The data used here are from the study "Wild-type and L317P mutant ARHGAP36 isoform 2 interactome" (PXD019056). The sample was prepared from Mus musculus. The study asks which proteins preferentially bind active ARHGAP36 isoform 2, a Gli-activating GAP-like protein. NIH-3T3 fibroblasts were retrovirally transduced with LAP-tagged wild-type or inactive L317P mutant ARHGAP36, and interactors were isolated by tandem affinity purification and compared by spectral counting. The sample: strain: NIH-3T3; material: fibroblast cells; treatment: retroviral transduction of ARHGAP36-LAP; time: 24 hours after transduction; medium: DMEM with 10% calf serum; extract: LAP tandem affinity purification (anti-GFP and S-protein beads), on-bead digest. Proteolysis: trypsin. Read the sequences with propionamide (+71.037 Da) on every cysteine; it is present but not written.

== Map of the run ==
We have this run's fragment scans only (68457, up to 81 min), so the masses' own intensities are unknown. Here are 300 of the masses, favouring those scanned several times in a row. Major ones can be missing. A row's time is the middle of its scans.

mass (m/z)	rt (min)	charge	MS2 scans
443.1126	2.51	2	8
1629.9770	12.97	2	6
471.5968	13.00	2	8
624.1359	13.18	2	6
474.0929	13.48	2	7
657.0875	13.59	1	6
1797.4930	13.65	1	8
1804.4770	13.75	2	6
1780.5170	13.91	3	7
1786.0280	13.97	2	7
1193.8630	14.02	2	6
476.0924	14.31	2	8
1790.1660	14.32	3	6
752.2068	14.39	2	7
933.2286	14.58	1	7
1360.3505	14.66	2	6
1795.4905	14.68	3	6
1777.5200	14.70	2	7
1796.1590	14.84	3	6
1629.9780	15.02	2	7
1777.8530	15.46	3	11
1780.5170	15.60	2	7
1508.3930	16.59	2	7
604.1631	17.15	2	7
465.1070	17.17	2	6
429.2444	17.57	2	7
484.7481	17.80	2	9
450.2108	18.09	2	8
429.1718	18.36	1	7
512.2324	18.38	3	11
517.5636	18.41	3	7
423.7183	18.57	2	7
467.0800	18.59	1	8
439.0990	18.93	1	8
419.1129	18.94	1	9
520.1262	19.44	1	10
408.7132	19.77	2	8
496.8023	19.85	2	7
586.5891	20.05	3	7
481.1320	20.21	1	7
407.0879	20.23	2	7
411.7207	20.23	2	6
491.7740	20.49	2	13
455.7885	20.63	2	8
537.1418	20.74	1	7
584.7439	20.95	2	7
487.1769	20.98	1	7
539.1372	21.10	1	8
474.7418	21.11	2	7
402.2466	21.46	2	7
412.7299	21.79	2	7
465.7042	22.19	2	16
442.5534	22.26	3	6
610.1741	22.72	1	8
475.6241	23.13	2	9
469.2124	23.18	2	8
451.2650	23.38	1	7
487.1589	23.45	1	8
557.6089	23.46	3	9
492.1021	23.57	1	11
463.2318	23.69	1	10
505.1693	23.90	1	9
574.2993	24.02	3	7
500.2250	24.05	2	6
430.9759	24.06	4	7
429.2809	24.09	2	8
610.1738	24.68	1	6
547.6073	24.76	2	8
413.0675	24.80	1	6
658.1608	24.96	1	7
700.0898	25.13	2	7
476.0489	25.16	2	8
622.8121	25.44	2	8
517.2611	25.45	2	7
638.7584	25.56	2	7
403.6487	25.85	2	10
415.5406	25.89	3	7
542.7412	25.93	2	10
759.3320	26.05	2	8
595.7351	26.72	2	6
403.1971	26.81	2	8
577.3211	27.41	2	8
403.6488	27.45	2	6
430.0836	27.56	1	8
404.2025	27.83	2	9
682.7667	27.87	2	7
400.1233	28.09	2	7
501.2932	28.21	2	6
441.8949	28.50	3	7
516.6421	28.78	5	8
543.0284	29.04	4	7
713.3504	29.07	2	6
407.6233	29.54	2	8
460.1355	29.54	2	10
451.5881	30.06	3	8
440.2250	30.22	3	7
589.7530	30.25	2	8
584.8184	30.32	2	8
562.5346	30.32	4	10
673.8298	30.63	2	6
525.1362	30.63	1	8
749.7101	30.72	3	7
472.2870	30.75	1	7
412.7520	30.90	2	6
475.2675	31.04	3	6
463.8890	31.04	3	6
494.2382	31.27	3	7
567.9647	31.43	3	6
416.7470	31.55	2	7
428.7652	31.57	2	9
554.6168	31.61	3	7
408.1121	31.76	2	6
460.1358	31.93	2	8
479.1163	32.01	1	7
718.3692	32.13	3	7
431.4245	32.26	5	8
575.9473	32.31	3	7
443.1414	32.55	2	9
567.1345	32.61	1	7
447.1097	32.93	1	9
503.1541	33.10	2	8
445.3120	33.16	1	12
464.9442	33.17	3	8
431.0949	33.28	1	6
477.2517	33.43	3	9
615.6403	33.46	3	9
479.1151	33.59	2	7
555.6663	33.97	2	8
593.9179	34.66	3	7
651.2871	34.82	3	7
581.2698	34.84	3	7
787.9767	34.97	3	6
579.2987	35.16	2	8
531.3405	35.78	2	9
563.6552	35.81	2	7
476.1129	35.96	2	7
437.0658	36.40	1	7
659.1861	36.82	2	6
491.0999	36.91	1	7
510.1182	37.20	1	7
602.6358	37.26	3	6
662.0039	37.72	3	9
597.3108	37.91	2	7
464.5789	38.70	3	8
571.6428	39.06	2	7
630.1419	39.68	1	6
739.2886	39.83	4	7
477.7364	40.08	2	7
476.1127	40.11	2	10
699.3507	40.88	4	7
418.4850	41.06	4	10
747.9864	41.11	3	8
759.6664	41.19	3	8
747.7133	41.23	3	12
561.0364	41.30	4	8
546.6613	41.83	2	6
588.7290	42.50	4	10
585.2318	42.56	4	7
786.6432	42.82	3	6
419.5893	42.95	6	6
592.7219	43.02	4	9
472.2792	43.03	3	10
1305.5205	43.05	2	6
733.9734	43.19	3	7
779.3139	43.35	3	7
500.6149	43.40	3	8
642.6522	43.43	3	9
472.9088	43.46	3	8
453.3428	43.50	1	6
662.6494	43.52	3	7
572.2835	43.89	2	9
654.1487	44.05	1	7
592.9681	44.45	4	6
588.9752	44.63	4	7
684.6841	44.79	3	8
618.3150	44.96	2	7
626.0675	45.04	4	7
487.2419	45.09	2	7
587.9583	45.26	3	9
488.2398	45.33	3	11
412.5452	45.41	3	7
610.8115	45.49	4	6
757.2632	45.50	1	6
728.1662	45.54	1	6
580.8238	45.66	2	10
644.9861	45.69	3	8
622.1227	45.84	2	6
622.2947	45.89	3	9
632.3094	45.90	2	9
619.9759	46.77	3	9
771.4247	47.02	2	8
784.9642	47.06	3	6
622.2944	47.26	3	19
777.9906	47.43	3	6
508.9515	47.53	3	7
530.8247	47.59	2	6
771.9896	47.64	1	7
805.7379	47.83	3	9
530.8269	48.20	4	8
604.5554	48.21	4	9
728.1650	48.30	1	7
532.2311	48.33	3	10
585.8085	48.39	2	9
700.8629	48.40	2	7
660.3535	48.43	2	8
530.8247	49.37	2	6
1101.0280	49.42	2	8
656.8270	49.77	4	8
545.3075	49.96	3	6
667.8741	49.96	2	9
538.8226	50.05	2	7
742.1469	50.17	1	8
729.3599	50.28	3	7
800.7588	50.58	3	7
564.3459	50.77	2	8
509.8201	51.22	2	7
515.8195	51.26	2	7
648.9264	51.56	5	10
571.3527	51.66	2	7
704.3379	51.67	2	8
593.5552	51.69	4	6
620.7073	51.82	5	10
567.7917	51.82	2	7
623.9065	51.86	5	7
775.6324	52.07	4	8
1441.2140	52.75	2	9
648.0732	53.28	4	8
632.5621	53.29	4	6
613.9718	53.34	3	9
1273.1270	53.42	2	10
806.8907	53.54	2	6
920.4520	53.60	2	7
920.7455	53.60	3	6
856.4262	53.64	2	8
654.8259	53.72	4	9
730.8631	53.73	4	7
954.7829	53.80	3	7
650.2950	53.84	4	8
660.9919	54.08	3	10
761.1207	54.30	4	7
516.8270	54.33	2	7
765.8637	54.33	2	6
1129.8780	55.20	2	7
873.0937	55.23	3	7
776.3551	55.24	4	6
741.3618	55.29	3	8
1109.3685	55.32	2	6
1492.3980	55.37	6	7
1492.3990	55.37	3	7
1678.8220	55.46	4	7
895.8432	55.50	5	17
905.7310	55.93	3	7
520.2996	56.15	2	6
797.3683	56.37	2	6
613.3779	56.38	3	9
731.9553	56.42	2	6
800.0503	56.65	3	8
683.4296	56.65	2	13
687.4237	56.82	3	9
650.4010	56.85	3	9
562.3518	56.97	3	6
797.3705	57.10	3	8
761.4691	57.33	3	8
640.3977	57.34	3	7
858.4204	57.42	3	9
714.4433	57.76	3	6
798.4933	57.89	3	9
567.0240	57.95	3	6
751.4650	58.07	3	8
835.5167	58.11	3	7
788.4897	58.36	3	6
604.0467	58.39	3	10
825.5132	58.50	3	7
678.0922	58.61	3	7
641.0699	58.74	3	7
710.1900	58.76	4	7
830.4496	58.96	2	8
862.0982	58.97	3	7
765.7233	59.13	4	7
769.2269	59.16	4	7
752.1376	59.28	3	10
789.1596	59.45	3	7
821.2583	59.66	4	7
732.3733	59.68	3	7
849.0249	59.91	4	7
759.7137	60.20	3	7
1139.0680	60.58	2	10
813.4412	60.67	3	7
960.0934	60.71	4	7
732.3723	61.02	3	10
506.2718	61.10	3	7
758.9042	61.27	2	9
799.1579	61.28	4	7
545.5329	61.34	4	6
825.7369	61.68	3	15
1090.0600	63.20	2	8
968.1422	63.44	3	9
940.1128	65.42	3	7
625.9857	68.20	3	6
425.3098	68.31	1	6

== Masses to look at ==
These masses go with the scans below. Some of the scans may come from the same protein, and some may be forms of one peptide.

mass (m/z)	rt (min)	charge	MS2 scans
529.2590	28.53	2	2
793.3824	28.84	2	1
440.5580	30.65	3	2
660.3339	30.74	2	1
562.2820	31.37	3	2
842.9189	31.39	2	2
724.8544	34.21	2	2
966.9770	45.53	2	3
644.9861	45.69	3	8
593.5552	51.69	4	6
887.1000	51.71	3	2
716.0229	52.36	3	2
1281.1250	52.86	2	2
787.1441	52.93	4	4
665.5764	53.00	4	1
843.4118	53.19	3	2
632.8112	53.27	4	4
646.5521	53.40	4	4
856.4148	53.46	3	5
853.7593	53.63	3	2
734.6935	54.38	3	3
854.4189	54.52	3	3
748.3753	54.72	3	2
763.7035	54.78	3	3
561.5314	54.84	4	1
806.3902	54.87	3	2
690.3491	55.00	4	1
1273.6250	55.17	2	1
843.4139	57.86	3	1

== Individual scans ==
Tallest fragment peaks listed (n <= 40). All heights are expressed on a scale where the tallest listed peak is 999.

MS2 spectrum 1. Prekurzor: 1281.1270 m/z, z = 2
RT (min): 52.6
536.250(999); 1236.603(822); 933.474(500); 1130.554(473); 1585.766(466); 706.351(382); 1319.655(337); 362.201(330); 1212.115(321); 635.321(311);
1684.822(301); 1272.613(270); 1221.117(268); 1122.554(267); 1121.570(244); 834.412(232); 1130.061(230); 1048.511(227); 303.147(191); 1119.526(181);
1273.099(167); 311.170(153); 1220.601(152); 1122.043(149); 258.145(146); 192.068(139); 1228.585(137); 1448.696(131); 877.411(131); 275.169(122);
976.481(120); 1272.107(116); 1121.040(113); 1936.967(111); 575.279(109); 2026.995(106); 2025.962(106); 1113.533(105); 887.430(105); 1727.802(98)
Call: CKP(ox)VNTFVHESLADVQAVCSQK (70%)
Protein: Ribonuclease pancreatic (RNASE1, P61823, Bos taurus), a common contaminant, if the peptide is right
Identified fragments: y2-NH3 at 258.145; y2 at 275.169; b2 at 303.147; y3 at 362.201; y4 at 536.250; int(P(ox)VNTF) at 575.279; y5 at 635.321; y6 at 706.351; y7 at 834.412; b7 at 877.411; y8 at 933.474; b8 at 976.481; y9 at 1048.511; b9 at 1113.533; y10 at 1119.526; y20-H2O 2+ at 1121.040; y20 2+ at 1130.061; y20 2+ M+1 at 1130.554; p-H2O 2+ at 1272.107; p-NH3 2+ at 1272.613; y12 at 1319.655; y13 at 1448.696; y14 at 1585.766; y15 at 1684.822; b15 at 1727.802; b18 at 2025.962

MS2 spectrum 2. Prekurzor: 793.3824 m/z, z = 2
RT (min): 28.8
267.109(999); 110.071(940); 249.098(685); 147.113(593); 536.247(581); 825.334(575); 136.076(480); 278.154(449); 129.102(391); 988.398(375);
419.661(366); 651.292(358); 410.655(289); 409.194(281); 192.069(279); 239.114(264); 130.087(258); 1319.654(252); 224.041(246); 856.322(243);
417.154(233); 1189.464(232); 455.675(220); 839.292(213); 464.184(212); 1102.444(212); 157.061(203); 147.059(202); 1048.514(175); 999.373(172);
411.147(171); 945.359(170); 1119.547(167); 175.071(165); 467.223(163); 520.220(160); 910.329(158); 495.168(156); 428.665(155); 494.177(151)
Call: HESLADVQAVCSQK (80%)
Protein: Ribonuclease pancreatic (RNASE1, P61823, Bos taurus), a common contaminant, if the peptide is right
Identified fragments: H immonium at 110.071; y1-H2O at 129.102; y1-NH3 at 130.087; y1 at 147.113; a2 at 239.114; b2-H2O at 249.098; b2 at 267.109; y7-NH3 2+ at 409.194; b4 at 467.223; y4 at 536.247; y9 at 1048.514; y10 at 1119.547; y12 at 1319.654

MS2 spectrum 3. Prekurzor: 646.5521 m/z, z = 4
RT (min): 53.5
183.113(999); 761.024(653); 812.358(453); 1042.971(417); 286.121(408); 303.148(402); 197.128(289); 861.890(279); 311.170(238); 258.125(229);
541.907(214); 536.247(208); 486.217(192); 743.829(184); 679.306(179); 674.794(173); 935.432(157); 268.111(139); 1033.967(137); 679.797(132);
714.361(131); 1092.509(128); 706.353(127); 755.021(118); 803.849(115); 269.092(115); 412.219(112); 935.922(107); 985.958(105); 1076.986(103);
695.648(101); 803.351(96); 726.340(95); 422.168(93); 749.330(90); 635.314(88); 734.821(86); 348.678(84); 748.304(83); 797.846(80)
Call: CKPVNTFVHESLADVQAVCSQK and a calcium ion in place of two protons (+37.947 Da), position not fixed by the fragments (90%)
Protein: Ribonuclease pancreatic (RNASE1, P61823, Bos taurus), a common contaminant
Identified fragments: int(PV) at 197.128; b2-NH3 at 286.121; b2 at 303.148; int(PVN) at 311.170; b6-H2O 2+ at 348.678; int(PVNT) at 412.219; y4 at 536.247; y14 3+ at 541.907; y5 at 635.314; y12 2+ at 679.306; y18 3+ at 695.648; y6 at 706.353; b6 at 714.361; y13-H2O 2+ at 734.821; y13 2+ at 743.829; y20 3+ at 761.024; y14-H2O 2+ at 803.351; y14-NH3 2+ at 803.849; y14 2+ at 812.358; y15 2+ at 861.890; y16 2+ at 935.432; y17 2+ at 985.958; y18-H2O 2+ at 1033.967; y18 2+ at 1042.971; y19 2+ at 1092.509

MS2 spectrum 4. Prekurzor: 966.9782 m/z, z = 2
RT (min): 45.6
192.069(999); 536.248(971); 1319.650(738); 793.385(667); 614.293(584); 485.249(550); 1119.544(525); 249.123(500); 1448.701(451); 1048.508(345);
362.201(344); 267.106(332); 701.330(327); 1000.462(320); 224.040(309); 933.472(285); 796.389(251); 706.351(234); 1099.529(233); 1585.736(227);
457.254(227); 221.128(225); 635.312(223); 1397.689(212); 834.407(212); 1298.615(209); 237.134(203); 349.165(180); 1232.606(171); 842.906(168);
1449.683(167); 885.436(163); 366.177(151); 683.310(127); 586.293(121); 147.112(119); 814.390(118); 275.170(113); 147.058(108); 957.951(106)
Compared with scan 3, this peptide measures about 650.24 Da lighter. The peaks in common include scan 3's y4, y5 and y6.
Call: TFVHESLADVQAVCSQK (99%)
Protein: Ribonuclease pancreatic (RNASE1, P61823, Bos taurus), a common contaminant
Identified fragments: y1 at 147.112; a2 at 221.128; int(VH) at 237.134; b2 at 249.123; int(HE) at 267.106; y2 at 275.170; y3 at 362.201; int(VHE) at 366.177; a4 at 457.254; b4 at 485.249; y4 at 536.248; a5 at 586.293; b5 at 614.293; y5 at 635.312; b6-H2O at 683.310; b6 at 701.330; y6 at 706.351; y14 2+ at 793.385; b7-H2O at 796.389; b7 at 814.390; y7 at 834.407; y15 2+ at 842.906; b8 at 885.436; y8 at 933.472; p-H2O 2+ at 957.951; b9 at 1000.462; y9 at 1048.508; b10 at 1099.529; y10 at 1119.544; y11 at 1232.606; b12 at 1298.615; y12 at 1319.650; b13 at 1397.689; y13 at 1448.701; y14 at 1585.736

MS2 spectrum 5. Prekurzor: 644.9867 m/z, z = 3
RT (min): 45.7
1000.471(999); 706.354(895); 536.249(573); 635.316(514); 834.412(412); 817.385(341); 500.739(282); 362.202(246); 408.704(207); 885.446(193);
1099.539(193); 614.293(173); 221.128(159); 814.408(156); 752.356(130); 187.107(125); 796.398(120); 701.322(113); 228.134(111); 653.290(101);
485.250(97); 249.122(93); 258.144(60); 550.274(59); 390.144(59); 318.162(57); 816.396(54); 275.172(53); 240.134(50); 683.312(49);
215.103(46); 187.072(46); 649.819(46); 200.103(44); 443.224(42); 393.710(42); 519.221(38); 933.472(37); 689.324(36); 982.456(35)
Same neutral mass as scan 4, in a different charge state and at about the same time. Shared peaks include that scan's b10, y2, y3, y4, y5, y6, y7 and y8.
Call: TFVHESLADVQAVCSQK (99%)
Protein: Ribonuclease pancreatic (RNASE1, P61823, Bos taurus), a common contaminant
Identified fragments: int(AD) at 187.072; int(DV-CO) at 187.107; int(QA) at 200.103; int(DV) at 215.103; a2 at 221.128; int(VQ) at 228.134; b2 at 249.122; y2-NH3 at 258.144; y2 at 275.172; y5 2+ at 318.162; y3 at 362.202; int(CSQ) at 390.144; y7-H2O 2+ at 408.704; b8 2+ at 443.224; b4 at 485.250; b9 2+ at 500.739; y4-NH3 at 519.221; y4 at 536.249; b10 2+ at 550.274; b5 at 614.293; y5 at 635.316; b12 2+ at 649.819; b6-H2O at 683.312; y6-NH3 at 689.324; b6 at 701.322; y6 at 706.354; b7-H2O at 796.398; b7 at 814.408; y7-H2O at 816.396; y7-NH3 at 817.385; y7 at 834.412; b8 at 885.446; y8 at 933.472; b9-H2O at 982.456; b9 at 1000.471; b10 at 1099.539

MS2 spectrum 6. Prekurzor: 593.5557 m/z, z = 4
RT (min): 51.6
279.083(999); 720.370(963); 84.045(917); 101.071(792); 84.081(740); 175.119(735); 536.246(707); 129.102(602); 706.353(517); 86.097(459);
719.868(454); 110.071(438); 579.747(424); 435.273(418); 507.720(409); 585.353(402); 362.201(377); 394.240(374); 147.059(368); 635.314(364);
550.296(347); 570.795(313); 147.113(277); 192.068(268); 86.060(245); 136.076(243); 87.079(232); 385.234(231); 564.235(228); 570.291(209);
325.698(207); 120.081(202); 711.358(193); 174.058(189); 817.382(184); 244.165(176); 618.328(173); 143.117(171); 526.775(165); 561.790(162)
Compared with scan 4, this peptide measures about 438.25 Da heavier. Shared peaks include that scan's y1, y3, y4, y5 and y6.
Call: KPVNTFVHESLADVQAVCSQK (90%)
Protein: Ribonuclease pancreatic (RNASE1, P61823, Bos taurus), a common contaminant
Identified fragments: E-H2O immonium at 84.045; K-NH3 immonium at 84.081; L/I immonium at 86.097; Q immonium at 101.071; H immonium at 110.071; F immonium at 120.081; y1-H2O at 129.102; y1 at 147.113; y3 at 362.201; b9 2+ at 526.775; y4 at 536.246; b10 2+ at 570.291; b11-NH3 2+ at 618.328; y5 at 635.314; y6 at 706.353; b13-NH3 2+ at 711.358; b13 2+ at 719.868; y7-NH3 at 817.382

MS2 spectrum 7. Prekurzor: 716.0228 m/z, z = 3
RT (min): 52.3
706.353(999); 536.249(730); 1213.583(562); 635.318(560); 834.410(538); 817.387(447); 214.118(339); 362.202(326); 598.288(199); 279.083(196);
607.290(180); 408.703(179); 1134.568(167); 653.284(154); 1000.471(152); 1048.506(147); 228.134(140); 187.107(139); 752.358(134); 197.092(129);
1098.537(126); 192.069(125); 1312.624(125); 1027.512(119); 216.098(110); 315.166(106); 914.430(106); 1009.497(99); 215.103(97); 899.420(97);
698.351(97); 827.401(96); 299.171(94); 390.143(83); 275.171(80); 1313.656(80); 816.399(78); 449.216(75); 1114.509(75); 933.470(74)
Relative to scan 4, this peptide measures about 213.10 Da heavier. Shared peaks include scan 4's y2, y3, y4, y5, y6, y7, y8 and y9. Shifted by that mass: scan 4's b4 to 698.351 (b6 here), b5 to 827.401 (b7 here), b6 to 914.430 (b8 here), b7 to 1027.512 (b9 here), b8 to 1098.537 (b10 here).
Call: VNTFVHESLADVQAVCSQK (99%)
Protein: Ribonuclease pancreatic (RNASE1, P61823, Bos taurus), a common contaminant
Identified fragments: int(DV-CO) at 187.107; b2-NH3 at 197.092; b2 at 214.118; int(DV) at 215.103; int(NT) at 216.098; int(VQ) at 228.134; y2 at 275.171; int(VQA) at 299.171; b3 at 315.166; y3 at 362.202; int(CSQ) at 390.143; y7-H2O 2+ at 408.703; b8-NH3 2+ at 449.216; y4 at 536.249; b11-H2O 2+ at 598.288; b11 2+ at 607.290; y5 at 635.318; b6 at 698.351; y6 at 706.353; y7-H2O at 816.399; y7-NH3 at 817.387; b7 at 827.401; y7 at 834.410; b8 at 914.430; y8 at 933.470; b18 2+ at 1000.471; b9-H2O at 1009.497; b9 at 1027.512; y9 at 1048.506; b10 at 1098.537; b11 at 1213.583

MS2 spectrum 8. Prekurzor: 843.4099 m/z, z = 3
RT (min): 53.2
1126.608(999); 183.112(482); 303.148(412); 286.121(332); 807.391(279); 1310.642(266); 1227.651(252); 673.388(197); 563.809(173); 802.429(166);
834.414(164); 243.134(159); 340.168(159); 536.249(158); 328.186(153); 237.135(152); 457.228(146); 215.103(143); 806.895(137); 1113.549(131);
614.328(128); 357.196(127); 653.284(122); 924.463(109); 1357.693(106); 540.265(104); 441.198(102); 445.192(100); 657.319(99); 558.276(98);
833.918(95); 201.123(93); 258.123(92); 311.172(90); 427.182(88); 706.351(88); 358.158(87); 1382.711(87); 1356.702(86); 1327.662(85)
Call: CKPVNTFVHESLADVQ(-nh3)AVCSQK (30%)
Protein: Ribonuclease pancreatic (RNASE1, P61823, Bos taurus), a common contaminant, if the peptide is right
Identified fragments: b2-NH3 at 286.121; b2 at 303.148; int(PVN) at 311.172; y4 at 536.249; b11 2+ at 657.319; y6 at 706.351; b14 2+ at 806.895; y15 2+ at 834.414; y20 2+ at 1113.549

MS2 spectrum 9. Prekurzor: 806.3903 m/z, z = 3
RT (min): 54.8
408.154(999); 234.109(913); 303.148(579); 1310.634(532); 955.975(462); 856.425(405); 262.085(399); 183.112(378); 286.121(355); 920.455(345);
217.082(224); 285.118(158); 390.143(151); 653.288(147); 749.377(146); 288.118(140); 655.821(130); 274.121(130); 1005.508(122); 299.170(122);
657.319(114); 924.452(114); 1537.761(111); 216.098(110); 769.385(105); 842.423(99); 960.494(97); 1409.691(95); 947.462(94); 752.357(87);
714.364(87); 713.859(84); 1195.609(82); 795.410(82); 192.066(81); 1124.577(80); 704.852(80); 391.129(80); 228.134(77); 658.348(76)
Call: CKPVNTFVHESLADVQAVCSQ (99%)
Protein: Ribonuclease pancreatic (RNASE1, P61823, Bos taurus), a common contaminant
Identified fragments: y2-H2O at 216.098; y2-NH3 at 217.082; int(VQ) at 228.134; y2 at 234.109; int(CS) at 262.085; int(VC) at 274.121; b2-NH3 at 286.121; int(VQA) at 299.170; b2 at 303.148; y3-H2O at 390.143; y3-NH3 at 391.129; y3 at 408.154; b11 2+ at 657.319; b12-H2O 2+ at 704.852; b12 2+ at 713.859; b6 at 714.364; b13 2+ at 749.377; b15 2+ at 856.425; b16 2+ at 920.455; b17-NH3 2+ at 947.462; b17 2+ at 955.975; b8 at 960.494; b18 2+ at 1005.508; b12-NH3 at 1409.691

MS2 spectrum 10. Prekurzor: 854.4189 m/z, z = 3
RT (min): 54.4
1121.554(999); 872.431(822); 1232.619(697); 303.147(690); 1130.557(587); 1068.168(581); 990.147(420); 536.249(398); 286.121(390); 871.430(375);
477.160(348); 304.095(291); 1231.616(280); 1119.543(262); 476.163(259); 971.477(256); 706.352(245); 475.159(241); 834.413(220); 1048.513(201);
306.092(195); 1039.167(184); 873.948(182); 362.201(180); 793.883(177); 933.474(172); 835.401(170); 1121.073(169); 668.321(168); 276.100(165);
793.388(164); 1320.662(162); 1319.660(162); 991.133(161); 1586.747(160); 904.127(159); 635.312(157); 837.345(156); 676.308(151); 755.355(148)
Compared with scan 3, the neutral mass is about 21.94 Da lighter. The peaks in common include that scan's b2, y4, y5 and y6.
Call: CKP(ox)VNTFVHESLADVQAVCSQK (60%) or CKPVNTFVH(ox)ESLADVQAVCSQK (5%)
The fragments leave the site open.
Protein: Ribonuclease pancreatic (RNASE1, P61823, Bos taurus), a common contaminant, if the peptide is right
Identified fragments for the first candidate: b2-NH3 at 286.121; b2 at 303.147; y3 at 362.201; y4 at 536.249; y5 at 635.312; y6 at 706.352; y14 2+ at 793.388; y14 2+ M+1 at 793.883; y7 at 834.413; y8 at 933.474; y9 at 1048.513; y10 at 1119.543; y20-NH3 2+ at 1121.554; y11 at 1232.619; y12 at 1319.660; y12 M+1 at 1320.662

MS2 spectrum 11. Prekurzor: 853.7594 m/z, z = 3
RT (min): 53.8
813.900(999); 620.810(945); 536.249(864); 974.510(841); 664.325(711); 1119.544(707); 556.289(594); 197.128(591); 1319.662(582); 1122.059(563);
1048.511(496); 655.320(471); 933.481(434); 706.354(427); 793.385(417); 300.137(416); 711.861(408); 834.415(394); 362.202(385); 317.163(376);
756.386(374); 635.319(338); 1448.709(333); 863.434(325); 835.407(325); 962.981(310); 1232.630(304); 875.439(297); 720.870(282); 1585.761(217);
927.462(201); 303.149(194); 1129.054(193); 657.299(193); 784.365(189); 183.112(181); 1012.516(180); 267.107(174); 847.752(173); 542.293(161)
Against scan 3, this peptide measures about 23.92 Da lighter. Shared peaks include that scan's y4, y5 and y6.
Call: CK(me)PVNTFVHESLADVQAVCSQK (90%)
Protein: Ribonuclease pancreatic (RNASE1, P61823, Bos taurus), a common contaminant
Identified fragments: int(PV) at 197.128; int(HE) at 267.107; b2-NH3 at 300.137; b2 at 317.163; y3 at 362.202; y4 at 536.249; b9 2+ at 556.289; b10 2+ at 620.810; y5 at 635.319; b11-H2O 2+ at 655.320; b11 2+ at 664.325; y6 at 706.354; b12-H2O 2+ at 711.861; b12 2+ at 720.870; b13 2+ at 756.386; y14 2+ at 793.385; b14 2+ at 813.900; y7 at 834.415; p-H2O 3+ at 847.752; b15 2+ at 863.434; b7 at 875.439; b16 2+ at 927.462; y8 at 933.481; b17 2+ at 962.981; b8 at 974.510; b18 2+ at 1012.516; y9 at 1048.511; y10 at 1119.544; y20 2+ at 1122.059; y11 at 1232.630; y12 at 1319.662; y13 at 1448.709; y14 at 1585.761

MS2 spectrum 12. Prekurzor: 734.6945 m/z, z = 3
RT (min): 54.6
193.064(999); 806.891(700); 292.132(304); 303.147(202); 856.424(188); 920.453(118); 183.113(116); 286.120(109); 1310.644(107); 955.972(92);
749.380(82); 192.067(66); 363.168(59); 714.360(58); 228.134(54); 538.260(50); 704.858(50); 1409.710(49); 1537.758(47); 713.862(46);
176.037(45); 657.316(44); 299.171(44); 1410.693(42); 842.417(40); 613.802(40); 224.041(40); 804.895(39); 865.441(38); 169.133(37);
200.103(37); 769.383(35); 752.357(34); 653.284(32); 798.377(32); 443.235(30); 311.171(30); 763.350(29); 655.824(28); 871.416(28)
Relative to scan 9, the neutral mass is about 215.09 Da lighter. Shared peaks include that scan's b2, b6, b11 2+, b12 2+, b13 2+, b15 2+, b16 2+ and b17 2+. Moved by the same mass: that scan's y3 to 193.064 (y1 here).
Call: CKPVNTFVHESLADVQAVC (99%)
Protein: Ribonuclease pancreatic (RNASE1, P61823, Bos taurus), a common contaminant
Identified fragments: y1 at 193.064; int(QA) at 200.103; int(VQ) at 228.134; b2-NH3 at 286.120; y2 at 292.132; int(VQA) at 299.171; b2 at 303.147; int(PVN) at 311.171; y3 at 363.168; b10 2+ at 613.802; b11 2+ at 657.316; b12-H2O 2+ at 704.858; b12 2+ at 713.862; b6 at 714.360; b13 2+ at 749.380; b14-NH3 2+ at 798.377; b14 2+ at 806.891; b15 2+ at 856.424; b16 2+ at 920.453; b17 2+ at 955.972

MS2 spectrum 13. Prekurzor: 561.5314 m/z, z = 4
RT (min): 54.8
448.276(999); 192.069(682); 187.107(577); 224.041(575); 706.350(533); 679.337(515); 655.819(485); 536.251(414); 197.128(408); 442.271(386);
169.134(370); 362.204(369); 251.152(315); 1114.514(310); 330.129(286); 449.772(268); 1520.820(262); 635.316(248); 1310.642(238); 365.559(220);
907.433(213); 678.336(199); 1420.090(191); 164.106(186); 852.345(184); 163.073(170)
Relative to scan 7, this peptide measures about 97.05 Da heavier. The peaks in common include scan 7's y3, y4, y5 and y6. Shifted by that mass, divided by the ion's charge: scan 7's b11 to 1310.642 (b12 here), b11 2+ to 655.819 (b12 2+ here).
Call: PVNTFVHESLADVQAVCSQK (90%)
Protein: Ribonuclease pancreatic (RNASE1, P61823, Bos taurus), a common contaminant
Identified fragments: a2 at 169.134; b2 at 197.128; y3 at 362.204; y4 at 536.251; y5 at 635.316; b12 2+ at 655.819; y6 at 706.350; b8-NH3 at 907.433; b12 at 1310.642

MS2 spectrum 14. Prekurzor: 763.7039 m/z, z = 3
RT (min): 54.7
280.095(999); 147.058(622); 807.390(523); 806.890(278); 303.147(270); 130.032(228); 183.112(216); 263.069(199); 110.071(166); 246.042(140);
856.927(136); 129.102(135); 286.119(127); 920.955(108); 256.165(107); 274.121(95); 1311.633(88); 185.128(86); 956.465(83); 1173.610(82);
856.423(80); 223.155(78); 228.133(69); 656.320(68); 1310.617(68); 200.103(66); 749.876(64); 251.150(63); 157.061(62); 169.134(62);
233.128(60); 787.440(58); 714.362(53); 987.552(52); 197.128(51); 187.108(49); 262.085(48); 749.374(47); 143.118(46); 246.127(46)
Compared with scan 12, this peptide measures about 87.03 Da heavier. The peaks in common include scan 12's b2, b6, b13 2+, b14 2+ and b15 2+. Shifted by that mass: that scan's y1 to 280.095 (y2 here).
Call: CKPVNTFVHESLADVQAVCS (90%)
Protein: Ribonuclease pancreatic (RNASE1, P61823, Bos taurus), a common contaminant
Identified fragments: H immonium at 110.071; a1 at 147.058; int(PV-CO) at 169.134; int(LA) at 185.128; int(PV) at 197.128; int(QA) at 200.103; int(VQ) at 228.133; int(VC-CO) at 246.127; y2-H2O at 262.085; int(VC) at 274.121; y2 at 280.095; b2-NH3 at 286.119; b2 at 303.147; b6 at 714.362; b13 2+ at 749.374; b13 2+ M+1 at 749.876; b14 2+ at 806.890; b14 2+ M+1 at 807.390; b15 2+ at 856.423; b15 2+ M+1 at 856.927

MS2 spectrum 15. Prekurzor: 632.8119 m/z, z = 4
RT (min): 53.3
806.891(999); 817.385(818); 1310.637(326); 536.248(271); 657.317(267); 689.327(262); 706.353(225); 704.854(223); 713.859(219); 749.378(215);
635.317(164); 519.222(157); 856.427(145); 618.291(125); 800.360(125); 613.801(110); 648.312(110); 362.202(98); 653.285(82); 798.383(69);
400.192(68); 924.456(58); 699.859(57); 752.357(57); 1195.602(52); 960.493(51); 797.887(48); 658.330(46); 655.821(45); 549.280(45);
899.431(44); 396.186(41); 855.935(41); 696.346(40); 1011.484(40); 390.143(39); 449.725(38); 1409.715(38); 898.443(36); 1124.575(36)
Against scan 11, this peptide measures about 31.04 Da lighter. The peaks in common include that scan's y3, y4, y5 and y6.
Call: CKPVNTFVHESLADVQ(-nh3)AVCSQK (85%)
Protein: Ribonuclease pancreatic (RNASE1, P61823, Bos taurus), a common contaminant
Identified fragments: y3 at 362.202; int(CSQ) at 390.143; y7-H2O 2+ at 400.192; y8-H2O 2+ at 449.725; y4-NH3 at 519.222; y4 at 536.248; b9 2+ at 549.280; b10 2+ at 613.801; y5-NH3 at 618.291; y5 at 635.317; b11-H2O 2+ at 648.312; b11 2+ at 657.317; y6-NH3 at 689.327; b6-H2O at 696.346; b12-H2O 2+ at 704.854; y6 at 706.353; b12 2+ at 713.859; b13 2+ at 749.378; b14-H2O 2+ at 797.887; b14-NH3 2+ at 798.383; y7-NH3 at 800.360; b14 2+ at 806.891; y7 at 817.385; b15 2+ at 856.427; y8-H2O at 898.443; y8-NH3 at 899.431; b8 at 960.493

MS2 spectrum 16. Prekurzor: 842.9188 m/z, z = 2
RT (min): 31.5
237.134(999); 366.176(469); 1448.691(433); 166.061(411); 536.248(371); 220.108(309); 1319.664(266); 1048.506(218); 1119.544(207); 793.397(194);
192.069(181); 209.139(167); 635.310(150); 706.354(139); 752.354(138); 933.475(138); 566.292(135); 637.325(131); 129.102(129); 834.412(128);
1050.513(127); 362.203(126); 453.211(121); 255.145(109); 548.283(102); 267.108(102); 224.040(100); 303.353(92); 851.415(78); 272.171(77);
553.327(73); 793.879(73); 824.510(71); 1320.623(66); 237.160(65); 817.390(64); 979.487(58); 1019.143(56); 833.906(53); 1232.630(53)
Compared with scan 5, the neutral mass is about 248.12 Da lighter. Shared peaks include that scan's y3, y4, y5, y6, y7 and y8. Shifted by that mass: scan 5's b4 to 237.134 (b2 here), b5 to 366.176 (b3 here), b6 to 453.211 (b4 here), b7 to 566.292 (b5 here), b8 to 637.325 (b6 here).
Call: VHESLADVQAVCSQK (99%)
Protein: Ribonuclease pancreatic (RNASE1, P61823, Bos taurus), a common contaminant
Identified fragments: y1-H2O at 129.102; a2 at 209.139; b2 at 237.134; int(HE) at 267.108; y3 at 362.203; b3 at 366.176; b4 at 453.211; y4 at 536.248; b5-H2O at 548.283; b5 at 566.292; y5 at 635.310; b6 at 637.325; y6 at 706.354; b7 at 752.354; y14 2+ at 793.397; y7-NH3 at 817.390; p-H2O 2+ at 833.906; y7 at 834.412; b8 at 851.415; y8 at 933.475; b9 at 979.487; y9 at 1048.506; b10 at 1050.513; y10 at 1119.544; y11 at 1232.630; y12 at 1319.664; y13 at 1448.691

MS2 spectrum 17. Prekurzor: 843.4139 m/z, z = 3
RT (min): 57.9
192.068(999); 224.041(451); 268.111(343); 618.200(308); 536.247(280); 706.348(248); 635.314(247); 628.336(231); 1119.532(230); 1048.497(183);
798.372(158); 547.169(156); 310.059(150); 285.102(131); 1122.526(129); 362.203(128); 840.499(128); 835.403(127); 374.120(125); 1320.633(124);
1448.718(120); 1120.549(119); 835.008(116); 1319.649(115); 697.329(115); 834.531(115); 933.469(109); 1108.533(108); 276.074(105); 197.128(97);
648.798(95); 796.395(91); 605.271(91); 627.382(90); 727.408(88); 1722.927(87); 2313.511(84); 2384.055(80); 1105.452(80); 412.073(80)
Same neutral mass as scan 15, in a different charge state, but 5 min later. A modification may sit on another residue here, which would move the fragments between the two sites. The peaks in common include scan 15's y3, y4, y5 and y6.
Call: CKPVN(-nh3)TFVHESLADVQAVCSQK (60%)
Protein: Ribonuclease pancreatic (RNASE1, P61823, Bos taurus), a common contaminant, if the peptide is right
Identified fragments: y3 at 362.203; y4 at 536.247; y5 at 635.314; b11 2+ at 648.798; b6 at 697.329; y6 at 706.348; b14 2+ at 798.372; y8 at 933.469; y9 at 1048.497; y10 at 1119.532; y12 at 1319.649; y13 at 1448.718

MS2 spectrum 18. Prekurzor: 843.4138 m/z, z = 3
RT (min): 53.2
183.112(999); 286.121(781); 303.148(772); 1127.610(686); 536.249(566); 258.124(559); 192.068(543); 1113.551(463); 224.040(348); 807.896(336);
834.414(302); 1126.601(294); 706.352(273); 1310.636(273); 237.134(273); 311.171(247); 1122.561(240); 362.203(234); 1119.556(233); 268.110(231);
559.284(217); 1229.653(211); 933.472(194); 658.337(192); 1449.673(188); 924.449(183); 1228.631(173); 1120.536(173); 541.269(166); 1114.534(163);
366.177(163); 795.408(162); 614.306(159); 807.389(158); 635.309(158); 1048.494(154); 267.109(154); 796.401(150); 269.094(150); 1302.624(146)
The same neutral mass and time as scan 15, whose y3, y4, y5 and y6 recur. So it is probably the same peptide, though this scan can't settle it alone.
Call: unknown

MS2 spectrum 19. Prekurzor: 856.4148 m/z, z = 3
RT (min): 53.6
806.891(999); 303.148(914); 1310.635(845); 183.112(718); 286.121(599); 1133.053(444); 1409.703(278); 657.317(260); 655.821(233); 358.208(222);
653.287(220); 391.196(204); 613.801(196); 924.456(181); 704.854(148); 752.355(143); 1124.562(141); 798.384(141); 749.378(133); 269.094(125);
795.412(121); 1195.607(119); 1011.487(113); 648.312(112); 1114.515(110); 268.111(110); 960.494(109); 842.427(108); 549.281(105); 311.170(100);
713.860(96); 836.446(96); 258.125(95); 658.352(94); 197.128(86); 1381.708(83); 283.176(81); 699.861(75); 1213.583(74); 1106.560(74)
Call: CKPVNTFVHESLADVQAVCSQK plus a sodium ion in place of a proton (+21.982 Da), site not determined (40%)
Protein: Ribonuclease pancreatic (RNASE1, P61823, Bos taurus), a common contaminant, if the peptide is right
Identified fragments: b2-NH3 at 286.121; b2 at 303.148; int(PVN) at 311.170; b9 2+ at 549.281; b10 2+ at 613.801; b11-H2O 2+ at 648.312; b11 2+ at 657.317; int(PVNTFV) at 658.352; b12-H2O 2+ at 704.854; b12 2+ at 713.860; b13 2+ at 749.378; b8 at 960.494; y20 2+ at 1133.053

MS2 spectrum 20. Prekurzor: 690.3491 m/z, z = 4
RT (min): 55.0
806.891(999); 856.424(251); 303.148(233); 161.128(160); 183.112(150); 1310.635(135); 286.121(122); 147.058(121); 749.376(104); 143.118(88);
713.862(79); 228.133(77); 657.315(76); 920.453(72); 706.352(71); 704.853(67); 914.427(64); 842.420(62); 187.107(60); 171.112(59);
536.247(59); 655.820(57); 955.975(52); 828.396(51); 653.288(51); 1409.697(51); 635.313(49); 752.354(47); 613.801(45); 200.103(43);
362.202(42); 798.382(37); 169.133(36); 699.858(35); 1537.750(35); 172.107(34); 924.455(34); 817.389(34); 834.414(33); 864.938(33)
Relative to scan 9, this peptide measures about 341.22 Da heavier. Shared peaks include scan 9's b2, b11 2+, b12 2+, b13 2+, b15 2+, b16 2+ and b17 2+.
Call: CKPVNTFVHESLADVQAVCSQKNV (90%)
Protein: Ribonuclease pancreatic (RNASE1, P61823, Bos taurus), a common contaminant
Identified fragments: int(AV-CO) at 143.118; a1 at 147.058; int(AV) at 171.112; int(QA-CO) at 172.107; int(QA) at 200.103; int(VQ) at 228.133; b2-NH3 at 286.121; b2 at 303.148; b10 2+ at 613.801; b11 2+ at 657.315; b12-H2O 2+ at 704.853; b12 2+ at 713.862; b13 2+ at 749.376; b14-NH3 2+ at 798.382; b14 2+ at 806.891; b15 2+ at 856.424; b16 2+ at 920.453; b17 2+ at 955.975

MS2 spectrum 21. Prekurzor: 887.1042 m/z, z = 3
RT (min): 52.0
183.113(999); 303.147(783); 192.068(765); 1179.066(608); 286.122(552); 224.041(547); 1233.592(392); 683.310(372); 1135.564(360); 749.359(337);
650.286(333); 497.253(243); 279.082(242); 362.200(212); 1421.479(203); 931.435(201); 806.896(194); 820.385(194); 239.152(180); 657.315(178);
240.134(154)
Relative to scan 20, the neutral mass is about 99.08 Da lighter. Shared peaks include that scan's b2, b11 2+ and b14 2+.
Call: CKPVNTFVHESLADVQAVCSQKN (90%)
Protein: Ribonuclease pancreatic (RNASE1, P61823, Bos taurus), a common contaminant
Identified fragments: b2-NH3 at 286.122; b2 at 303.147; y5 at 650.286; b11 2+ at 657.315; y6 at 749.359; b14 2+ at 806.896; y7 at 820.385; y8-NH3 at 931.435; y21 2+ at 1179.066; y11 at 1233.592

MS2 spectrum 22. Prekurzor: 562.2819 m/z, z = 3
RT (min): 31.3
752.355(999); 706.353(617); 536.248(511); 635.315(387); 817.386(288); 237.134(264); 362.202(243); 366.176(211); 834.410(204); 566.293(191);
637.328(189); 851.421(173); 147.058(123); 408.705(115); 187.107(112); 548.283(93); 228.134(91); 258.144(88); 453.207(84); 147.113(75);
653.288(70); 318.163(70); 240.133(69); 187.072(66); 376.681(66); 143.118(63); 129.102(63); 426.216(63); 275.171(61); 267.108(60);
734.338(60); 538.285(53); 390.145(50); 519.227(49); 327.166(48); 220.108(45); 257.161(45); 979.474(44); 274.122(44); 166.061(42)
Same neutral mass as scan 16, at another charge and at about the same time. Recurring here: scan 16's b7, b8, b9, y3, y4, y5, y6 and y7.
Call: VHESLADVQAVCSQK (99%)
Protein: Ribonuclease pancreatic (RNASE1, P61823, Bos taurus), a common contaminant
Identified fragments: y1-H2O at 129.102; y1 at 147.113; int(AD) at 187.072; int(VQ) at 228.134; b2 at 237.134; y2-H2O at 257.161; y2-NH3 at 258.144; int(HE) at 267.108; int(VC) at 274.122; y2 at 275.171; y5 2+ at 318.163; y3 at 362.202; b3 at 366.176; b7 2+ at 376.681; int(CSQ) at 390.145; y7-H2O 2+ at 408.705; b8 2+ at 426.216; b4 at 453.207; y4-NH3 at 519.227; y4 at 536.248; b5-H2O at 548.283; b5 at 566.293; y5 at 635.315; b6 at 637.328; y6 at 706.353; b7-H2O at 734.338; b7 at 752.355; y7-NH3 at 817.386; y7 at 834.410; b8 at 851.421; b9 at 979.474

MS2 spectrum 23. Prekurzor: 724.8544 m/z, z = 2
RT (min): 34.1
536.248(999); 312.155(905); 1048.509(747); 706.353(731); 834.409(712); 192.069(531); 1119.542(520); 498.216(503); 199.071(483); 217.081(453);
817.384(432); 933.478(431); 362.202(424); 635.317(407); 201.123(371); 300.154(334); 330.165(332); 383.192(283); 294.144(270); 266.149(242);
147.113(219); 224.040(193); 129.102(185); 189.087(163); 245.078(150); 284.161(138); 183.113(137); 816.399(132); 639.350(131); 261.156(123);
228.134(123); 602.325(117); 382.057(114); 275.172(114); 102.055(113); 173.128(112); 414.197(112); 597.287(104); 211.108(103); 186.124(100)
Relative to scan 16, the neutral mass is about 236.13 Da lighter. Shared peaks include that scan's y3, y4, y5, y6, y7, y8, y9 and y10. Moved by the same mass: scan 16's b4 to 217.081 (b2 here), b5 to 330.165 (b3 here).
Call: ESLADVQAVCSQK (99%)
Protein: Ribonuclease pancreatic (RNASE1, P61823, Bos taurus), a common contaminant
Identified fragments: a1 at 102.055; y1-H2O at 129.102; y1 at 147.113; int(SL-CO) at 173.128; int(SL-H2O) at 183.113; a2 at 189.087; b2-H2O at 199.071; int(SL) at 201.123; b2 at 217.081; int(VQ) at 228.134; y2 at 275.172; int(LAD) at 300.154; b3-H2O at 312.155; b3 at 330.165; y3 at 362.202; b4-H2O at 383.192; int(ADVQ) at 414.197; b5-H2O at 498.216; y4 at 536.248; b6-H2O at 597.287; y5 at 635.317; y6 at 706.353; y7-H2O at 816.399; y7-NH3 at 817.384; y7 at 834.409; y8 at 933.478; y9 at 1048.509; y10 at 1119.542

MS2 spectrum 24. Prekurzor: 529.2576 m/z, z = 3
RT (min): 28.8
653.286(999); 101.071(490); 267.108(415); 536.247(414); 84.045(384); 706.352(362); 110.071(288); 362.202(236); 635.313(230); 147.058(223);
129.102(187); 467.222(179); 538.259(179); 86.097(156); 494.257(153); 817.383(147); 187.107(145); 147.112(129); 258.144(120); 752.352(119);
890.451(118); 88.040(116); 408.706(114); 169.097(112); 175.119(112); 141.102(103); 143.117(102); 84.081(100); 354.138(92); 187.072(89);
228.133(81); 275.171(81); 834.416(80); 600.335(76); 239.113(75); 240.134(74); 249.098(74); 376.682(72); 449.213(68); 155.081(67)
Relative to scan 16, the neutral mass is about 99.07 Da lighter. The peaks in common include that scan's y3, y4, y5, y6 and y7. Moved by the same mass: scan 16's b3 to 267.108 (b2 here), b4 to 354.138 (b3 here), b5 to 467.222 (b4 here), b6 to 538.259 (b5 here), b7 to 653.286 (b6 here).
Call: HESLADVQAVCSQK (99%)
Protein: Ribonuclease pancreatic (RNASE1, P61823, Bos taurus), a common contaminant
Identified fragments: E-H2O immonium at 84.045; K-NH3 immonium at 84.081; L/I immonium at 86.097; D immonium at 88.040; Q immonium at 101.071; H immonium at 110.071; y1-H2O at 129.102; y1 at 147.112; int(AD) at 187.072; int(VQ) at 228.133; a2 at 239.113; b2-H2O at 249.098; y2-NH3 at 258.144; b2 at 267.108; y2 at 275.171; b3 at 354.138; y3 at 362.202; b7 2+ at 376.682; y7-H2O 2+ at 408.706; b4-H2O at 449.213; b4 at 467.222; y4 at 536.247; b5 at 538.259; y5 at 635.313; b6 at 653.286; y6 at 706.352; b7 at 752.352; y7-NH3 at 817.383; y7 at 834.416

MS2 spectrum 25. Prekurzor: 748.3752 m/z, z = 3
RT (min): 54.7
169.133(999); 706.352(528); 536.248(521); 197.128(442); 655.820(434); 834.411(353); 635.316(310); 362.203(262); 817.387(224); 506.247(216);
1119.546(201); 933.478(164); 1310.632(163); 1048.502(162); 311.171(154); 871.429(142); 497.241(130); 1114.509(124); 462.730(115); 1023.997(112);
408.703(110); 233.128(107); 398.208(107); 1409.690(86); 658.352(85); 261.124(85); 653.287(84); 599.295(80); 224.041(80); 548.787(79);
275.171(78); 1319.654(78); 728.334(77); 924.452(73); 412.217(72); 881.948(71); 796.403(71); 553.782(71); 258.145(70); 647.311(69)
The same neutral mass as scan 13, at another charge and at about the same time. Recurring here: scan 13's b2, b12, b12 2+, y3, y4, y5 and y6.
Call: PVNTFVHESLADVQAVCSQK (99%)
Protein: Ribonuclease pancreatic (RNASE1, P61823, Bos taurus), a common contaminant
Identified fragments: a2 at 169.133; b2 at 197.128; y2-NH3 at 258.145; y2 at 275.171; b3 at 311.171; y3 at 362.203; b7 2+ at 398.208; y7-H2O 2+ at 408.703; b4 at 412.217; b8 2+ at 462.730; b9-H2O 2+ at 497.241; b9 2+ at 506.247; y4 at 536.248; b10-H2O 2+ at 553.782; y5 at 635.316; b12-NH3 2+ at 647.311; b12 2+ at 655.820; b6 at 658.352; y6 at 706.352; y7-NH3 at 817.387; y7 at 834.411; b8 at 924.452; y8 at 933.478; y18 2+ at 1023.997; y9 at 1048.502; y10 at 1119.546; b12 at 1310.632; y12 at 1319.654; b13 at 1409.690

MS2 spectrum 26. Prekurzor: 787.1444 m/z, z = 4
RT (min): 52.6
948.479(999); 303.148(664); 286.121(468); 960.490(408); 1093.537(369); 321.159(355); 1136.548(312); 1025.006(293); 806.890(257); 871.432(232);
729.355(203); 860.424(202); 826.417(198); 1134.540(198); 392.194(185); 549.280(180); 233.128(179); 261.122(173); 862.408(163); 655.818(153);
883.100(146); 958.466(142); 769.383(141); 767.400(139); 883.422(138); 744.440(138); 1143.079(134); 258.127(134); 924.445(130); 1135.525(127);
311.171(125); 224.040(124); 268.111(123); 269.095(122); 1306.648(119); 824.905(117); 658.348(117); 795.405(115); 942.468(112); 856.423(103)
Relative to scan 20, the neutral mass is about 387.18 Da heavier. Shared peaks include that scan's b2, b14 2+ and b15 2+.
Call: CKPVNTFVHESLADVQAVCSQK(me)NVACK (80%)
Protein: Ribonuclease pancreatic (RNASE1, P61823, Bos taurus), a common contaminant, if the peptide is right
Identified fragments: b2-NH3 at 286.121; b2 at 303.148; int(PVN) at 311.171; y2 at 321.159; y3 at 392.194; b9 2+ at 549.280; y19 3+ at 729.355; y13 2+ at 767.400; b14 2+ at 806.890; y14 2+ at 824.905; b15 2+ at 856.423; y15 2+ at 860.424; y23 3+ at 883.100; b25 3+ at 942.468; y25 3+ at 948.479; b8 at 960.490; y18 2+ at 1025.006; y19 2+ at 1093.537; y20-NH3 2+ at 1134.540; y9 at 1136.548; y20 2+ at 1143.079; y11 at 1306.648

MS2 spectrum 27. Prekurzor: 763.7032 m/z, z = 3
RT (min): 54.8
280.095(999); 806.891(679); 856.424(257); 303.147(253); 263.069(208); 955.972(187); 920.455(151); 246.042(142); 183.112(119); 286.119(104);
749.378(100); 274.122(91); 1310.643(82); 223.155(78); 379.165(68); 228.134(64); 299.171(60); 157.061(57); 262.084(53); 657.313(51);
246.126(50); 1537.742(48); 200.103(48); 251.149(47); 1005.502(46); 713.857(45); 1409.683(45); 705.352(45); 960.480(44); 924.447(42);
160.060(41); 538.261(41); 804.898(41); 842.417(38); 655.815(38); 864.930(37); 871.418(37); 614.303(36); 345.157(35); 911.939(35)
Same precursor as scan 14 and at about the same time. The peaks in common include scan 14's b2, b13 2+, b14 2+, b15 2+ and y2.
Call: CKPVNTFVHESLADVQAVCS (99%)
Protein: Ribonuclease pancreatic (RNASE1, P61823, Bos taurus), a common contaminant
Identified fragments: int(QA) at 200.103; int(VQ) at 228.134; int(VC-CO) at 246.126; y2-H2O at 262.084; int(VC) at 274.122; y2 at 280.095; b2-NH3 at 286.119; int(VQA) at 299.171; b2 at 303.147; int(AVC) at 345.157; y3 at 379.165; b11 2+ at 657.313; b12-NH3 2+ at 705.352; b12 2+ at 713.857; b13 2+ at 749.378; b14 2+ at 806.891; b15 2+ at 856.424; b16-NH3 2+ at 911.939; b16 2+ at 920.455; b17 2+ at 955.972; b18 2+ at 1005.502; b12-NH3 at 1409.683

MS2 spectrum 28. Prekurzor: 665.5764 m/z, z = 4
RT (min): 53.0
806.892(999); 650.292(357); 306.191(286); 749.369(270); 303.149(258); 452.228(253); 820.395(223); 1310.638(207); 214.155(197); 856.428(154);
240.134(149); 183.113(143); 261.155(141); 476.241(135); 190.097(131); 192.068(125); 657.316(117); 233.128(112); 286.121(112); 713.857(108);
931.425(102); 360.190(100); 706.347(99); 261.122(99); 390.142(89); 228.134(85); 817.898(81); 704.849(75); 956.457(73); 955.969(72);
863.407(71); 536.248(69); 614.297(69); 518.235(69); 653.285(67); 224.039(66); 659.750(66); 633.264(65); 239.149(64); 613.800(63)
The same neutral mass as scan 21, in a different charge state. Recurring here: that scan's b2, b11 2+, b14 2+, y5, y6 and y7.
Call: CKPVNTFVHESLADVQAVCSQKN (99%)
Protein: Ribonuclease pancreatic (RNASE1, P61823, Bos taurus), a common contaminant
Identified fragments: int(VQ) at 228.134; y2 at 261.155; b2-NH3 at 286.121; b2 at 303.149; int(CSQ) at 390.142; y4 at 476.241; int(CSQK) at 518.235; b10 2+ at 613.800; b10 2+ M+1 at 614.297; y5-NH3 at 633.264; y5 at 650.292; b11 2+ at 657.316; b12-H2O 2+ at 704.849; b12 2+ at 713.857; y6 at 749.369; b14 2+ at 806.892; y7 at 820.395; b15 2+ at 856.428; y8-NH3 at 931.425; b17 2+ at 955.969

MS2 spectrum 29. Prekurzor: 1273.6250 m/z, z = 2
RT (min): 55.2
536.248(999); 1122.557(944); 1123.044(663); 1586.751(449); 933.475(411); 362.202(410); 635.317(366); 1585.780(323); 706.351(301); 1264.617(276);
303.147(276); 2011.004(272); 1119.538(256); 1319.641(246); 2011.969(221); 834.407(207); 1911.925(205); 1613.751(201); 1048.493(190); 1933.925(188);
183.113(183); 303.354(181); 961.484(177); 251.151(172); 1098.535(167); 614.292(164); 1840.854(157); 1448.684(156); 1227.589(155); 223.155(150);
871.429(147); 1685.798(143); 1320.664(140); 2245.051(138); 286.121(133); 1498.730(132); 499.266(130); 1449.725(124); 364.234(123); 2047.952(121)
Against scan 11, the neutral mass is about 13.02 Da lighter. Shared peaks include scan 11's y6, y7, y8, y9, y10, y12, y13 and y14. Shifted by that mass: that scan's b8 to 961.484.
Call: CKPVN(deam)TFVHESLADVQAVCSQK (65%)
Protein: Ribonuclease pancreatic (RNASE1, P61823, Bos taurus), a common contaminant, if the peptide is right
Identified fragments: b2-NH3 at 286.121; b2 at 303.147; y3 at 362.202; b4 at 499.266; y4 at 536.248; b5 at 614.292; y5 at 635.317; y6 at 706.351; y7 at 834.407; y8 at 933.475; b8 at 961.484; y9 at 1048.493; b9 at 1098.535; y10 at 1119.538; y20 2+ at 1122.557; b10 at 1227.589; p-H2O 2+ at 1264.617; y12 at 1319.641; y13 at 1448.684; b13 at 1498.730; y14 at 1585.780; b14 at 1613.751; b16 at 1840.854; b17 at 1911.925; b18 at 2011.004; y18 at 2047.952

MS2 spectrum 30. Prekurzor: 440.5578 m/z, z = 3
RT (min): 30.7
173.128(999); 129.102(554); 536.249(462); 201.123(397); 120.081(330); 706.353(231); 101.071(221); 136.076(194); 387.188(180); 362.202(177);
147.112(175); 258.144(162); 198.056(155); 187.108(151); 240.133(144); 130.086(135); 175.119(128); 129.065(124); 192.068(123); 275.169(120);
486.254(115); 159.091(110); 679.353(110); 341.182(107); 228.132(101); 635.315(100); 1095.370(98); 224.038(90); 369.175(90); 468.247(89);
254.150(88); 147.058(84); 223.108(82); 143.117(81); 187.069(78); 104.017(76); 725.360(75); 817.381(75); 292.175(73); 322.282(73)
Against scan 23, this peptide measures about 129.04 Da lighter. Shared peaks include scan 23's y1, y2, y3, y4, y5 and y6. Shifted by that mass: that scan's b3 to 201.123 (b2 here).
Call: SLADVQAVCSQK (99%)
Protein: Ribonuclease pancreatic (RNASE1, P61823, Bos taurus), a common contaminant
Identified fragments: Q immonium at 101.071; y1-H2O at 129.102; y1-NH3 at 130.086; y1 at 147.112; a2 at 173.128; int(AD) at 187.069; b2 at 201.123; int(VQ) at 228.132; b3-H2O at 254.150; y2-NH3 at 258.144; y2 at 275.169; y3 at 362.202; b4-H2O at 369.175; b4 at 387.188; b5-H2O at 468.247; b5 at 486.254; y4 at 536.249; y5 at 635.315; y6 at 706.353; y7-NH3 at 817.381

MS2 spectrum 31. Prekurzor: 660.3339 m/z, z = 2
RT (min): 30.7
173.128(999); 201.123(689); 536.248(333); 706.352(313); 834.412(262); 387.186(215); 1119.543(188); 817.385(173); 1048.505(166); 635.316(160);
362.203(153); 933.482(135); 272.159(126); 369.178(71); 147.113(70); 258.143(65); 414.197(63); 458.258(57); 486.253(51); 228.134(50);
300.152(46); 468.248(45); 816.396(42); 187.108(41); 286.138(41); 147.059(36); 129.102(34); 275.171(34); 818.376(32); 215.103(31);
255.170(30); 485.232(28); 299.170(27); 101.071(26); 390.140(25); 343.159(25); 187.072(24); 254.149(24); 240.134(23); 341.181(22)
Same neutral mass as scan 30, in a different charge state and at about the same time. Shared peaks include that scan's b4, b5, y1, y2, y3, y4, y5 and y6.
Call: SLADVQAVCSQK (99%)
Protein: Ribonuclease pancreatic (RNASE1, P61823, Bos taurus), a common contaminant
Identified fragments: Q immonium at 101.071; y1-H2O at 129.102; y1 at 147.113; a2 at 173.128; int(AD) at 187.072; int(DV-CO) at 187.108; b2 at 201.123; int(DV) at 215.103; int(VQ) at 228.134; b3-H2O at 254.149; y2-NH3 at 258.143; b3 at 272.159; y2 at 275.171; int(ADV) at 286.138; int(VQA) at 299.170; int(LAD) at 300.152; int(DVQ) at 343.159; y3 at 362.203; b4-H2O at 369.178; b4 at 387.186; int(CSQ) at 390.140; int(ADVQ) at 414.197; a5 at 458.258; b5-H2O at 468.248; b5 at 486.253; y4 at 536.248; y5 at 635.316; y6 at 706.352; y7-H2O at 816.396; y7-NH3 at 817.385; y7 at 834.412; y8 at 933.482; y9 at 1048.505; y10 at 1119.543

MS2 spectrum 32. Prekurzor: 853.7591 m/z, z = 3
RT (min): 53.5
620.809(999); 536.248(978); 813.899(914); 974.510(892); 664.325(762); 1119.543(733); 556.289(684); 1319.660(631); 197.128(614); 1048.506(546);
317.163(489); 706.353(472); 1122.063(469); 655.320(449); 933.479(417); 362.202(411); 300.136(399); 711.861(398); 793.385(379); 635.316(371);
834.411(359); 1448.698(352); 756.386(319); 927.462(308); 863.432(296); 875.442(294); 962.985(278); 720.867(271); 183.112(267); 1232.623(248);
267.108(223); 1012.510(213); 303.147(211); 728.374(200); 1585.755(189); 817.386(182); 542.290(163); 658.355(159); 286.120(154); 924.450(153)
Same precursor as scan 11 and at about the same time. Shared peaks include that scan's y9, y10, y11, y12, y13, y14, y14 2+ and y20 2+.
Call: CK(me)PVNTFVHESLADVQAVCSQK (90%)
Protein: Ribonuclease pancreatic (RNASE1, P61823, Bos taurus), a common contaminant
Identified fragments: int(PV) at 197.128; int(HE) at 267.108; b2-NH3 at 300.136; b2 at 317.163; y3 at 362.202; y4 at 536.248; b9 2+ at 556.289; b10 2+ at 620.809; y5 at 635.316; b11-H2O 2+ at 655.320; int(PVNTFV) at 658.355; b11 2+ at 664.325; y6 at 706.353; b12-H2O 2+ at 711.861; b12 2+ at 720.867; b6 at 728.374; b13 2+ at 756.386; y14 2+ at 793.385; b14 2+ at 813.899; y7-NH3 at 817.386; y7 at 834.411; b15 2+ at 863.432; b7 at 875.442; b16 2+ at 927.462; y8 at 933.479; b17 2+ at 962.985; b8 at 974.510; b18 2+ at 1012.510; y9 at 1048.506; y10 at 1119.543; y20 2+ at 1122.063; y11 at 1232.623; y12 at 1319.660; y13 at 1448.698; y14 at 1585.755

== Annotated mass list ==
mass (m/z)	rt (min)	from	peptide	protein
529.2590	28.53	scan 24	HESLADVQAVCSQK	RNASE1 of Bos taurus, a contaminant
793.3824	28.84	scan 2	HESLADVQAVCSQK (uncertain)	RNASE1 of Bos taurus, a contaminant, if the peptide is right
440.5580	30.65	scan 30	SLADVQAVCSQK	RNASE1 of Bos taurus, a contaminant
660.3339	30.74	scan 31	SLADVQAVCSQK	RNASE1 of Bos taurus, a contaminant
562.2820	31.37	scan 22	VHESLADVQAVCSQK	RNASE1 of Bos taurus, a contaminant
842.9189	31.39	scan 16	VHESLADVQAVCSQK	RNASE1 of Bos taurus, a contaminant
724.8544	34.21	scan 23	ESLADVQAVCSQK	RNASE1 of Bos taurus, a contaminant
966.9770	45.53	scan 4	TFVHESLADVQAVCSQK	RNASE1 of Bos taurus, a contaminant
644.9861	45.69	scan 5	TFVHESLADVQAVCSQK	RNASE1 of Bos taurus, a contaminant
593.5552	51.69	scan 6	KPVNTFVHESLADVQAVCSQK	RNASE1 of Bos taurus, a contaminant
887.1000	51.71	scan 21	CKPVNTFVHESLADVQAVCSQKN	RNASE1 of Bos taurus, a contaminant
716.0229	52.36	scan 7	VNTFVHESLADVQAVCSQK	RNASE1 of Bos taurus, a contaminant
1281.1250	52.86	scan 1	CKP(ox)VNTFVHESLADVQAVCSQK (uncertain)	RNASE1 of Bos taurus, a contaminant, if the peptide is right
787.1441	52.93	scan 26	CKPVNTFVHESLADVQAVCSQK(me)NVACK (uncertain)	RNASE1 of Bos taurus, a contaminant, if the peptide is right
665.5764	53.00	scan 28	CKPVNTFVHESLADVQAVCSQKN	RNASE1 of Bos taurus, a contaminant
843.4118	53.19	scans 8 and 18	CKPVNTFVHESLADVQ(-nh3)AVCSQK (only a guess)	RNASE1 of Bos taurus, a contaminant, if the peptide is right
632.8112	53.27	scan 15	CKPVNTFVHESLADVQ(-nh3)AVCSQK	RNASE1 of Bos taurus, a contaminant
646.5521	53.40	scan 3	CKPVNTFVHESLADVQAVCSQK, carrying a calcium ion in place of two protons (+37.947 Da) at an undetermined site	RNASE1 of Bos taurus, a contaminant
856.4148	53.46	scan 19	CKPVNTFVHESLADVQAVCSQK with a sodium ion in place of a proton (+21.982 Da); the site is not settled (only a guess)	RNASE1 of Bos taurus, a contaminant, if the peptide is right
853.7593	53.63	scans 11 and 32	CK(me)PVNTFVHESLADVQAVCSQK	RNASE1 of Bos taurus, a contaminant
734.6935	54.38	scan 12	CKPVNTFVHESLADVQAVC	RNASE1 of Bos taurus, a contaminant
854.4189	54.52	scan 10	CKP(ox)VNTFVHESLADVQAVCSQK (uncertain)	RNASE1 of Bos taurus, a contaminant, if the peptide is right
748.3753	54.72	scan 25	PVNTFVHESLADVQAVCSQK	RNASE1 of Bos taurus, a contaminant
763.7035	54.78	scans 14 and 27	CKPVNTFVHESLADVQAVCS	RNASE1 of Bos taurus, a contaminant
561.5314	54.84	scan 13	PVNTFVHESLADVQAVCSQK	RNASE1 of Bos taurus, a contaminant
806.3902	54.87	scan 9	CKPVNTFVHESLADVQAVCSQ	RNASE1 of Bos taurus, a contaminant
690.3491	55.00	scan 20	CKPVNTFVHESLADVQAVCSQKNV	RNASE1 of Bos taurus, a contaminant
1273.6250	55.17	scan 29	CKPVN(deam)TFVHESLADVQAVCSQK (uncertain)	RNASE1 of Bos taurus, a contaminant, if the peptide is right
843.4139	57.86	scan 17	CKPVN(-nh3)TFVHESLADVQAVCSQK (uncertain)	RNASE1 of Bos taurus, a contaminant, if the peptide is right

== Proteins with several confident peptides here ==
- Scans 3, 4, 5, 6, 7, 9, 11, 12, 13, 14, 15, 16, 20, 21, 22, 23, 24, 25, 27, 28, 30, 31 and 32: 14 peptides of Ribonuclease pancreatic (RNASE1, P61823, Bos taurus), a common contaminant. These scans cover residues 66-89 of its 150 residues. Scans 1, 2, 8, 10, 17, 19, 26 and 29 may belong here too.